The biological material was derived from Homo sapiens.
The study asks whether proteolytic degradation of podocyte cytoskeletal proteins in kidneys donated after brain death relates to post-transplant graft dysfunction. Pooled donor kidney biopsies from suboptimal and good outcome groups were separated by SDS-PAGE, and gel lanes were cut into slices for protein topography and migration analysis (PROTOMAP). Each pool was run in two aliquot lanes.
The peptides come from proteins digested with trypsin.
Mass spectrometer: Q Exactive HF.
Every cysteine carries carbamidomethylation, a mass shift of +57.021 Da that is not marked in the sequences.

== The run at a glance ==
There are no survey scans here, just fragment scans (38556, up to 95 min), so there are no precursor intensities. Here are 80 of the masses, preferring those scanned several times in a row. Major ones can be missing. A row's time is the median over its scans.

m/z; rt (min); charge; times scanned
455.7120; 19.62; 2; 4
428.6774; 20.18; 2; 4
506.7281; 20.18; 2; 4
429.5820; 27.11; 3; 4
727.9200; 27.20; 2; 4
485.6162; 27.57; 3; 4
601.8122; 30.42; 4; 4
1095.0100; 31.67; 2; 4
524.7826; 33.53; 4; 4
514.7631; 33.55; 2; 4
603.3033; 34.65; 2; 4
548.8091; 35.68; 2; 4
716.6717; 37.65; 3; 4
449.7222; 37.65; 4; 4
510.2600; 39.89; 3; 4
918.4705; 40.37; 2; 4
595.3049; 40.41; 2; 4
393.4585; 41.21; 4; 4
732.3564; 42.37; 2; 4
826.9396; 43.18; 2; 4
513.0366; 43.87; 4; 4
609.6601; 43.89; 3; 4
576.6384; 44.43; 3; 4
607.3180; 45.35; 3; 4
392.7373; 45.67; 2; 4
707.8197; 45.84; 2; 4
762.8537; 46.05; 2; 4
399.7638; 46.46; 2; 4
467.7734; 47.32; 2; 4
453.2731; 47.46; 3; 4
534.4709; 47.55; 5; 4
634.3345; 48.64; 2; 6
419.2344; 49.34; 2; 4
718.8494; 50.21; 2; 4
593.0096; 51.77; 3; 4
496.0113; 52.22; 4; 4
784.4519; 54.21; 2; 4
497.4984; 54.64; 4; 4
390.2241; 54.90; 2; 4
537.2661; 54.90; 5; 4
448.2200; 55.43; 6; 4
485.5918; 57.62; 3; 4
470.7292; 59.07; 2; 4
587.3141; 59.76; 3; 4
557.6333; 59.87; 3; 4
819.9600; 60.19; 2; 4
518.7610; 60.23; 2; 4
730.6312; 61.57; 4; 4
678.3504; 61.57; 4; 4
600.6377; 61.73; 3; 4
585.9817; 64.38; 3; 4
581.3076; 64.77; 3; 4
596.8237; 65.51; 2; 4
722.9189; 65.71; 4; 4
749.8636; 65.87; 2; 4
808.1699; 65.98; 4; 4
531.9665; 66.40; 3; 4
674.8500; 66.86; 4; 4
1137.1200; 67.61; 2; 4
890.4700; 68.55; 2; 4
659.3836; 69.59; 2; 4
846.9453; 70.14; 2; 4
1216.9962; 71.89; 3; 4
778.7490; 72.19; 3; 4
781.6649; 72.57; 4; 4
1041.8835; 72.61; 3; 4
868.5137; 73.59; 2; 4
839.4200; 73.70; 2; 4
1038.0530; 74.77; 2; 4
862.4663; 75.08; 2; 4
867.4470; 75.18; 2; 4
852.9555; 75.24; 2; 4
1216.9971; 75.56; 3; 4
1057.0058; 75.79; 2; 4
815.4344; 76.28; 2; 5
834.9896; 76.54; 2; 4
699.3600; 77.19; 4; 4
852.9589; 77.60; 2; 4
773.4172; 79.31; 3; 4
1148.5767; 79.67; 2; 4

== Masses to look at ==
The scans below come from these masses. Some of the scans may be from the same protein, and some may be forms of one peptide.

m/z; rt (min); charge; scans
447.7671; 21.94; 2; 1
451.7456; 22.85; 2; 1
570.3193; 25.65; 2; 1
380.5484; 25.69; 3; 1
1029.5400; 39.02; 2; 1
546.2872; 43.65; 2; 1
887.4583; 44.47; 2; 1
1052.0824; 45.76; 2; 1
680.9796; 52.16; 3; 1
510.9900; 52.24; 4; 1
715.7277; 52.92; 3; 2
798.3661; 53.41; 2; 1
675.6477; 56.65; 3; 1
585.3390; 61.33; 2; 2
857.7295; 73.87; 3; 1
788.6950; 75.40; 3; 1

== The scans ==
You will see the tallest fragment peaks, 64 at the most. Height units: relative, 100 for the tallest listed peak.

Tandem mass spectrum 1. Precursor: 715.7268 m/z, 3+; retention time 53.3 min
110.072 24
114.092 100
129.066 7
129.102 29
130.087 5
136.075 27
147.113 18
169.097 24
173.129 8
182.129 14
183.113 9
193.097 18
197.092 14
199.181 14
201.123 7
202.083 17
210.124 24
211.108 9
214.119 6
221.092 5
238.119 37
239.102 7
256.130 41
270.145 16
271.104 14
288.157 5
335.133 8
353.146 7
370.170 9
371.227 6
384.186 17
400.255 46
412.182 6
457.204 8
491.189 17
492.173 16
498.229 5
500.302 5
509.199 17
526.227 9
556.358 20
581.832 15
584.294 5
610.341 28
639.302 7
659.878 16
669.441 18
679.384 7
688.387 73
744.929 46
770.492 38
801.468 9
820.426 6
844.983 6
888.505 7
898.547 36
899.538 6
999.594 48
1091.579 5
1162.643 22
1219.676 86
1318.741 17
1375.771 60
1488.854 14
Peak annotations: 114.092 (a1), 129.102 (y1-H2O), 130.087 (y1-NH3), 136.075 (imm Y), 147.113 (y1), 173.129 (SL-CO internal), 183.113 (SL-H2O internal), 193.097 (GY-CO internal), 201.123 (SL internal), 202.083 (NS internal), 214.119 (GVG internal), 221.092 (GY internal), 238.119 (b2-H2O), 239.102 (b2-NH3), 256.130 (b2), 270.145 (SSL-H2O internal), 288.157 (SSL internal), 353.146 (b3-NH3), 370.170 (b3), 371.227 (SLIG internal), 400.255 (y4), 457.204 (b4), 500.302 (y9^2), 526.227 (b5-H2O), 556.358 (y5), 581.832 (y10^2), 610.341 (y11^2), 659.878 (y12^2), 669.441 (y6), 679.384 (y13-H2O^2), 688.387 (y13^2), 744.929 (y14^2), 770.492 (y7), 801.468 (y15^2), 844.983 (y16^2), 888.505 (y17^2), 898.547 (y8), 999.594 (y9), 1219.676 (y11), 1318.741 (y12), 1375.771 (y13), 1488.854 (y14)
Candidate: [Acetyl]-VNNSSLIGVGYTQTLRPGVK (medium)
From: Non-selective voltage-gated ion channel VDAC2 (VDAC2, P45880), if the peptide is right

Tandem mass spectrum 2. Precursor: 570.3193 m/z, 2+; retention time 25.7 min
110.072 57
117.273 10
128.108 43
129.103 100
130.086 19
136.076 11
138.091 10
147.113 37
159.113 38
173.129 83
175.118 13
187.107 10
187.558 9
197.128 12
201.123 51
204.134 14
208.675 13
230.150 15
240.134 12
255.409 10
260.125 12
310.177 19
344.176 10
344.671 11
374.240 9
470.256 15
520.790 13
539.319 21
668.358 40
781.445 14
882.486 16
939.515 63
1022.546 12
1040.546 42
Peak annotations: 129.103 (y1-H2O), 130.086 (y1-NH3), 136.076 (imm Y), 147.113 (y1), 173.129 (a2), 201.123 (b2), 230.150 (a3), 240.134 (b3-H2O), 260.125 (TGT internal), 310.177 (y2), 470.256 (y8^2), 520.790 (y9^2), 539.319 (y4), 668.358 (y5), 781.445 (y6), 882.486 (y7), 939.515 (y8), 1022.546 (y9-H2O), 1040.546 (y9)
Candidate: VTGTLETKYK (high)
From: Non-selective voltage-gated ion channel VDAC2 (VDAC2, P45880)

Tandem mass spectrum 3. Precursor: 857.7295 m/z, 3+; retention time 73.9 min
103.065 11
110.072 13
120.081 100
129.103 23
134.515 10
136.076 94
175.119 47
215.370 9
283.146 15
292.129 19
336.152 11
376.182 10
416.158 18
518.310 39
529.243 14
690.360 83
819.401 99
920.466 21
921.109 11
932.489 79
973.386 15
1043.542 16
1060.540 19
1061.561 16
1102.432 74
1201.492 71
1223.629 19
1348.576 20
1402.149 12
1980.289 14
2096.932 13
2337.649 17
Peak annotations: 110.072 (imm H), 120.081 (imm F), 136.076 (imm Y), 175.119 (y1), 292.129 (YQ internal), 416.158 (b3), 518.310 (y4), 529.243 (b4), 690.360 (y6), 819.401 (y7), 932.489 (y8), 973.386 (b8), 1060.540 (y9), 1102.432 (b9), 1201.492 (b10), 1223.629 (y10), 1348.576 (b11)
Candidate: DYHIEEGEEVFYQLEGDMVLR (high)
From: 3-hydroxyanthranilate 3,4-dioxygenase (HAAO, P46952)

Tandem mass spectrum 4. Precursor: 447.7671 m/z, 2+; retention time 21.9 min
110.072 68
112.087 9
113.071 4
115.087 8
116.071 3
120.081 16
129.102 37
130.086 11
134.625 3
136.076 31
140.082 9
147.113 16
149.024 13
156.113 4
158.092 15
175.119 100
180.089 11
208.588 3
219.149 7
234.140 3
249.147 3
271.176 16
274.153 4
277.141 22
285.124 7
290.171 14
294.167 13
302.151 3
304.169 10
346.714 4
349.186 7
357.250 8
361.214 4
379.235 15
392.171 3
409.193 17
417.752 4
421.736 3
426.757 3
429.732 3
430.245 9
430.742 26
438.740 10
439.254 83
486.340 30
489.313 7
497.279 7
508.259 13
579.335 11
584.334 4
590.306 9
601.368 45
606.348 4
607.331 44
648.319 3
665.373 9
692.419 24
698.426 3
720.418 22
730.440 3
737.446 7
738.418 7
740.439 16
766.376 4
Peak annotations: 110.072 (imm H), 112.087 (imm R-NH3), 158.092 (y1-NH3), 175.119 (y1), 271.176 (y2-NH3), 277.141 (b2-NH3), 294.167 (b2), 304.169 (b5^2), 379.235 (y6^2), 392.171 (b3-NH3), 409.193 (b3), 439.254 (parent-NH3^2), 486.340 (y4), 508.259 (b4), 579.335 (a5), 584.334 (y5-NH3), 590.306 (b5-NH3), 601.368 (y5), 607.331 (b5), 692.419 (a6), 720.418 (b6), 740.439 (y6-NH3)
Candidate: HRDVVIR (high)
From: 3-hydroxyanthranilate 3,4-dioxygenase (HAAO, P46952)

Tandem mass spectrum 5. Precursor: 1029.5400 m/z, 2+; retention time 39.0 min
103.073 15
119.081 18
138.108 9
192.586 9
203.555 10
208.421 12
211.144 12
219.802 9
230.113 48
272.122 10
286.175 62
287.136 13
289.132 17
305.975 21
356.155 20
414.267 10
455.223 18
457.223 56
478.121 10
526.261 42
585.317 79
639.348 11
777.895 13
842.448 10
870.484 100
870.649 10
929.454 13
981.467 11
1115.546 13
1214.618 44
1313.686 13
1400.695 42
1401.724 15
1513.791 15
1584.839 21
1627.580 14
Peak annotations: 211.144 (PL internal), 230.113 (b2), 286.175 (y3), 287.136 (b3), 289.132 (CK internal), 356.155 (b4-H2O), 414.267 (y4), 455.223 (b5-H2O), 457.223 (PACK internal), 526.261 (b6-H2O), 585.317 (PACKK internal), 639.348 (b7-H2O), 842.448 (y16^2), 870.484 (y8), 1214.618 (y11), 1313.686 (y12), 1400.695 (y13), 1513.791 (y14), 1584.839 (y15)
Candidate: TQGSVALSVTQDPACKKPLG selected as M+1 (high)
From: 3-hydroxyanthranilate 3,4-dioxygenase (HAAO, P46952)

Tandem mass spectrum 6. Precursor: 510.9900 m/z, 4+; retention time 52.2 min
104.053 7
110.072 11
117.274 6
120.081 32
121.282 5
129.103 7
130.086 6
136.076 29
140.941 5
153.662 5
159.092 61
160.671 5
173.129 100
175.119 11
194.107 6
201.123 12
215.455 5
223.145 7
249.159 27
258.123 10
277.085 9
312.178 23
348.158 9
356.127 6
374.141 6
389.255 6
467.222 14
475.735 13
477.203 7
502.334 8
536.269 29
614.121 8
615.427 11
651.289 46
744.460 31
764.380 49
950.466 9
Peak annotations: 104.053 (imm M), 110.072 (imm H), 159.092 (imm W), 173.129 (a2), 175.119 (y1), 201.123 (b2), 258.123 (AW internal), 277.085 (M[Oxidation]E internal), 312.178 (y2), 348.158 (b3), 356.127 (M[Oxidation]EP-H2O internal), 374.141 (M[Oxidation]EP internal), 467.222 (y7-NH3^2), 475.735 (y7^2), 477.203 (b4), 536.269 (y4), 651.289 (y5), 764.380 (y6), 950.466 (y7)
Candidate: SIM[Oxidation]EPMSLDAWLDSHHR (fairly high)
From: 3-hydroxyanthranilate 3,4-dioxygenase (HAAO, P46952)

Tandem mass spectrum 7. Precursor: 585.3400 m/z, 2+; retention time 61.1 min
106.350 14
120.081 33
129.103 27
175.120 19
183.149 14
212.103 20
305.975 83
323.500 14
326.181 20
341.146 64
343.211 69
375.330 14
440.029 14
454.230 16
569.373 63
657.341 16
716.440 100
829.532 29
Peak annotations: 120.081 (imm F), 175.120 (y1), 212.103 (b2), 326.181 (y3-NH3), 341.146 (b3), 343.211 (y3), 454.230 (b4), 569.373 (y5), 716.440 (y6), 829.532 (y7)
Candidate: [Delta:H(2)C(2)]-QGEIFLLPAR (fairly high)
From: 3-hydroxyanthranilate 3,4-dioxygenase (HAAO, P46952)

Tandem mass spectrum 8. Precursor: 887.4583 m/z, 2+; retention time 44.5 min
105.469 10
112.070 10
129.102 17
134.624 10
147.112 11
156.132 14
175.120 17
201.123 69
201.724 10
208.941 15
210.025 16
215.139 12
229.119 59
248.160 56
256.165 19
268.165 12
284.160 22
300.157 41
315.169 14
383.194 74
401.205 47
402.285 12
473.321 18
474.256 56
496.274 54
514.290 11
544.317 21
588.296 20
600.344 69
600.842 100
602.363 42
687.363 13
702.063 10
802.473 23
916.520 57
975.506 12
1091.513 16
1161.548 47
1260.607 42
Peak annotations: 129.102 (y1-H2O), 147.112 (y1), 201.123 (a2), 215.139 (TI internal), 229.119 (b2), 248.160 (y2), 300.157 (b3), 315.169 (ADK internal), 383.194 (b4-H2O), 401.205 (b4), 474.256 (y4), 496.274 (b5-H2O), 514.290 (b5), 588.296 (y5), 687.363 (y6), 975.506 (y8), 1161.548 (y10), 1260.607 (y11)
Candidate: DIATIVADKCVNPETK (high)
From: Ribosome maturation protein SBDS (SBDS, Q9Y3A5)

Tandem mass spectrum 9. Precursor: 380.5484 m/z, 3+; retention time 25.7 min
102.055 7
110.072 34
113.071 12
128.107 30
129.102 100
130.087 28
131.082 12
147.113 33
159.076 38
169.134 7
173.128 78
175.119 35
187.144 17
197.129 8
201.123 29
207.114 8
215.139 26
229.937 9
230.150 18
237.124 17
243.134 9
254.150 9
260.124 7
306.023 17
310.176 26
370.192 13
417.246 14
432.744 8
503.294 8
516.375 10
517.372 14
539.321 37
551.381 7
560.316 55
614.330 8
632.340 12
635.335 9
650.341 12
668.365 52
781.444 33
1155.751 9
The same neutral mass as scan 2, at another charge and at about the same time. The peaks in common include scan 2's b2, y1, y2, y4, y5 and y6.
Peak annotations: 102.055 (imm E), 129.102 (y1-H2O), 130.087 (y1-NH3), 147.113 (y1), 173.128 (a2), 201.123 (b2), 230.150 (a3), 260.124 (TGT internal), 310.176 (y2), 432.744 (y7-H2O^2), 539.321 (y4), 668.365 (y5), 781.444 (y6)
Candidate: VTGTLETKYK (high)
From: Non-selective voltage-gated ion channel VDAC2 (VDAC2, P45880)

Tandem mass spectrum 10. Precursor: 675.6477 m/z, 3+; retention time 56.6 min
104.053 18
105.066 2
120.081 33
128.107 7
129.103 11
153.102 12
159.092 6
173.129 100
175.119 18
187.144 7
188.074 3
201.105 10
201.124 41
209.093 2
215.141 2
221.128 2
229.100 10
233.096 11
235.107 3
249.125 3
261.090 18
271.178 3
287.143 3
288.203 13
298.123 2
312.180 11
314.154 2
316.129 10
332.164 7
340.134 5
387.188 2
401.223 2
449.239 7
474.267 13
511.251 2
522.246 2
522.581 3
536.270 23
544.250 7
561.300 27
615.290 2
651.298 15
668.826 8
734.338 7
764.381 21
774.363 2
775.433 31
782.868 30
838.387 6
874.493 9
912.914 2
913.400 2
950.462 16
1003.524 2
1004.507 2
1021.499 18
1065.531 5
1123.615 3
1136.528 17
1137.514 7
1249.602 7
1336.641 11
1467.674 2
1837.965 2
Against scan 6, the neutral mass is about 16.01 Da lighter. Recurring here: that scan's b2, y1, y2, y4, y5, y6 and y7.
Peak annotations: 104.053 (imm M), 159.092 (imm W), 173.129 (a2), 175.119 (y1), 201.105 (PM-CO internal), 201.124 (b2), 229.100 (PM internal), 233.096 (ME-CO internal), 261.090 (ME internal), 312.180 (y2), 314.154 (b3-H2O), 332.164 (b3), 387.188 (SLDA internal), 449.239 (y3), 511.251 (y8^2), 536.270 (y4), 651.298 (y5), 668.826 (y11^2), 734.338 (y12^2), 764.381 (y6), 774.363 (y13-NH3^2), 782.868 (y13^2), 838.387 (y14-H2O^2), 912.914 (y15^2), 950.462 (y7), 1021.499 (y8), 1136.528 (y9), 1249.602 (y10), 1336.641 (y11), 1467.674 (y12)
Candidate: SIMEPMSLDAWLDSHHR (high)
From: 3-hydroxyanthranilate 3,4-dioxygenase (HAAO, P46952)
Probably co-isolated: IKNMNSTLTFVTLSGELR, charge 3, m/z 675.37; its peaks: 288.203 (y2), 474.267 (y4), 561.300 (y5), 775.433 (y7), 1003.524 (b9)

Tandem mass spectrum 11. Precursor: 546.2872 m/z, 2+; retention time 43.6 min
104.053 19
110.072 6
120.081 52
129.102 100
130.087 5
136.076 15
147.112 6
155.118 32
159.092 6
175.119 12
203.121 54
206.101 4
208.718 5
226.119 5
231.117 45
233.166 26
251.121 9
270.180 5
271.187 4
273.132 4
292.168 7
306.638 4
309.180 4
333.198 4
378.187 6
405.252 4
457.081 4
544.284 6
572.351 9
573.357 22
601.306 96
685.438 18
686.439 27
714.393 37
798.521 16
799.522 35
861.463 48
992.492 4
Peak annotations: 104.053 (imm M), 120.081 (imm F), 175.119 (y1), 203.121 (a2), 231.117 (b2), 378.187 (b3), 544.284 (y5), 601.306 (y6), 714.393 (y7), 861.463 (y8), 992.492 (y9)
Candidate: VMFIGGPNTR (high)
From: 3-hydroxyanthranilate 3,4-dioxygenase (HAAO, P46952)
Probably co-isolated: YKLLGGLAVR, charge 2, m/z 545.34; its peaks: 292.168 (b2), 405.252 (b3), 572.351 (y6), 685.438 (y7), 798.521 (y8)

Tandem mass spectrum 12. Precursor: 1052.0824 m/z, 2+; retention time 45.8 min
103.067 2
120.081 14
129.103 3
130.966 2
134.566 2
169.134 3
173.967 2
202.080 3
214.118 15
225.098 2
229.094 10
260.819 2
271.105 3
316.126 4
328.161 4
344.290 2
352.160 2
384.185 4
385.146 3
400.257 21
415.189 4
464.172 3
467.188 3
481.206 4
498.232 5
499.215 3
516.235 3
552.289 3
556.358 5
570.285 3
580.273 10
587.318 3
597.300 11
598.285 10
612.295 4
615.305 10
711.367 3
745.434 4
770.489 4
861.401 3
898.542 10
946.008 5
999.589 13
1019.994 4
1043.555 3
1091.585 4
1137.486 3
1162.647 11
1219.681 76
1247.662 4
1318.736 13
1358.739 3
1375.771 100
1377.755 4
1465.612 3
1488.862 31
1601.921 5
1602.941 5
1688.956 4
Peak annotations: 129.103 (y1-H2O), 202.080 (NS internal), 214.118 (b2), 229.094 (NN internal), 316.126 (NNS internal), 328.161 (b3), 400.257 (y4), 415.189 (b4), 556.358 (y5), 597.300 (b6-H2O), 598.285 (b6-NH3), 615.305 (b6), 711.367 (b7-NH3), 770.489 (y7), 898.542 (y8), 999.589 (y9), 1043.555 (parent-NH3^2), 1162.647 (y10), 1219.681 (y11), 1318.736 (y12), 1358.739 (y13-NH3), 1375.771 (y13), 1488.862 (y14), 1601.921 (y15), 1688.956 (y16)
Candidate: VNNSSLIGVGYTQTLRPGVK (high)
From: Non-selective voltage-gated ion channel VDAC2 (VDAC2, P45880)

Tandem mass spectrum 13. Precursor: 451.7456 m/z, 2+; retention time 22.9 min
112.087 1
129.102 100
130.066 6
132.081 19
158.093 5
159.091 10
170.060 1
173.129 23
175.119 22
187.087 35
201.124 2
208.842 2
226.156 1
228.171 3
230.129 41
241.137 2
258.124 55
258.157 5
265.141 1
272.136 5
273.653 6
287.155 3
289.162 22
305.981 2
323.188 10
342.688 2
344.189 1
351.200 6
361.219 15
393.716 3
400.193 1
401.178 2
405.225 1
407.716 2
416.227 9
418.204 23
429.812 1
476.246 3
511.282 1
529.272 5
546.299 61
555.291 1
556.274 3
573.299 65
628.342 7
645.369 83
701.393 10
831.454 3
Peak annotations: 112.087 (imm R-NH3), 158.093 (y1-NH3), 159.091 (imm W), 175.119 (y1), 228.171 (VK internal), 230.129 (a2), 258.124 (b2), 265.141 (y4-NH3^2), 272.136 (y2-NH3), 273.653 (y4^2), 289.162 (y2), 323.188 (y5^2), 400.193 (y3-H2O), 401.178 (y3-NH3), 407.716 (y6-NH3^2), 416.227 (y6^2), 418.204 (y3), 529.272 (y4-NH3), 546.299 (y4), 628.342 (y5-NH3), 645.369 (y5), 831.454 (y6)
Candidate: AWVKENR (high)
From: 3-hydroxyanthranilate 3,4-dioxygenase (HAAO, P46952)

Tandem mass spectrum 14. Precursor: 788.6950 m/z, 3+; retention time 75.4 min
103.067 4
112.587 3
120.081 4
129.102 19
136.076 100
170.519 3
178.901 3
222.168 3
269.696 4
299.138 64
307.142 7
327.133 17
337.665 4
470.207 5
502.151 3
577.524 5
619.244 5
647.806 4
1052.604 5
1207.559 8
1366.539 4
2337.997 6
Peak annotations: 120.081 (imm F), 129.102 (y1-H2O), 136.076 (imm Y), 299.138 (a2), 307.142 (y2), 327.133 (b2), 470.207 (y3), 1207.559 (y8)
Candidate: YYVGDTMDVLFEKWFYCK (low)
From: 3-hydroxyanthranilate 3,4-dioxygenase (HAAO, P46952), if the peptide is right

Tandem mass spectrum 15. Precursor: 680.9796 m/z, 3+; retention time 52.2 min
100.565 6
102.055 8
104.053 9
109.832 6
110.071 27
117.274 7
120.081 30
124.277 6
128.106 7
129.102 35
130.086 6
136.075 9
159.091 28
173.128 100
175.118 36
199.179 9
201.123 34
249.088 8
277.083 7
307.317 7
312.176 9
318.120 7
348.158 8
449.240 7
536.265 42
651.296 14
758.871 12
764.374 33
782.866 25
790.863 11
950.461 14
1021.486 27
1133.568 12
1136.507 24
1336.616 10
The same neutral mass as scan 6, in a different charge state and at about the same time. The peaks in common include that scan's b2, b3, y1, y2, y4, y5, y6 and y7.
Peak annotations: 102.055 (imm E), 104.053 (imm M), 110.071 (imm H), 159.091 (imm W), 173.128 (a2), 175.118 (y1), 201.123 (b2), 249.088 (M[Oxidation]E-CO internal), 277.083 (M[Oxidation]E internal), 312.176 (y2), 348.158 (b3), 449.240 (y3), 536.265 (y4), 651.296 (y5), 764.374 (y6), 782.866 (y13^2), 950.461 (y7), 1021.486 (y8), 1136.507 (y9), 1336.616 (y11)
Candidate: SIM[Oxidation]EPMSLDAWLDSHHR (fairly high)
From: 3-hydroxyanthranilate 3,4-dioxygenase (HAAO, P46952)

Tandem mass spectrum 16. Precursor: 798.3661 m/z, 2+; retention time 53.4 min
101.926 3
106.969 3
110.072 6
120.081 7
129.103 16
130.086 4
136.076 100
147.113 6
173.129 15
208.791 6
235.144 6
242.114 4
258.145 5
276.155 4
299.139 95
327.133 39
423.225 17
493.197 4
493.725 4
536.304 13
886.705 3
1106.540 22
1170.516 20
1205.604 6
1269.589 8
Peak annotations: 120.081 (imm F), 129.103 (y1-H2O), 130.086 (y1-NH3), 136.076 (imm Y), 147.113 (y1), 258.145 (y2-H2O), 276.155 (y2), 299.139 (a2), 327.133 (b2), 423.225 (y3), 536.304 (y4), 1106.540 (y10-CH4SO), 1170.516 (y10), 1205.604 (y11-CH4SO), 1269.589 (y11)
Candidate: YYVGDTM[Oxidation]DVLFEK (high)
From: 3-hydroxyanthranilate 3,4-dioxygenase (HAAO, P46952)

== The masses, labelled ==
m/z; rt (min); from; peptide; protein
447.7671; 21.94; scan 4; HRDVVIR; HAAO
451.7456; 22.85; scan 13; AWVKENR; HAAO
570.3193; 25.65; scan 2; VTGTLETKYK; VDAC2
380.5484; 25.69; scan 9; VTGTLETKYK; VDAC2
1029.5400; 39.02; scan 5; TQGSVALSVTQDPACKKPLG selected as M+1; HAAO
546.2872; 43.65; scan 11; VMFIGGPNTR; HAAO
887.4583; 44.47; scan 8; DIATIVADKCVNPETK; SBDS
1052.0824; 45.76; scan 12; VNNSSLIGVGYTQTLRPGVK; VDAC2
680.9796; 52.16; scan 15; SIM[Oxidation]EPMSLDAWLDSHHR; HAAO
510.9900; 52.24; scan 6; SIM[Oxidation]EPMSLDAWLDSHHR; HAAO
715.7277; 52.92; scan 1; [Acetyl]-VNNSSLIGVGYTQTLRPGVK (uncertain); VDAC2, if the peptide is right
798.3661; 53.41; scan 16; YYVGDTM[Oxidation]DVLFEK; HAAO
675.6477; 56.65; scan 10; SIMEPMSLDAWLDSHHR; HAAO
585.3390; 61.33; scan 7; [Delta:H(2)C(2)]-QGEIFLLPAR; HAAO
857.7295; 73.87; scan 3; DYHIEEGEEVFYQLEGDMVLR; HAAO
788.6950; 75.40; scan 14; YYVGDTMDVLFEKWFYCK (uncertain); HAAO, if the peptide is right

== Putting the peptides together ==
- Scans 2, 9 and 12: 2 peptides of Non-selective voltage-gated ion channel VDAC2 (VDAC2, P45880). These scans cover residues 65-74 and 248-267 of its 294 residues. Scan 1 may belong here too.
- Scans 3, 4, 5, 6, 7, 10, 11, 13, 15 and 16: 8 peptides of 3-hydroxyanthranilate 3,4-dioxygenase (HAAO, P46952). These scans cover residues 9-15, 34-43, 45-65, 72-88, 118-130, 176-192 and 267-286 of its 286 residues. Scan 14 may belong here too.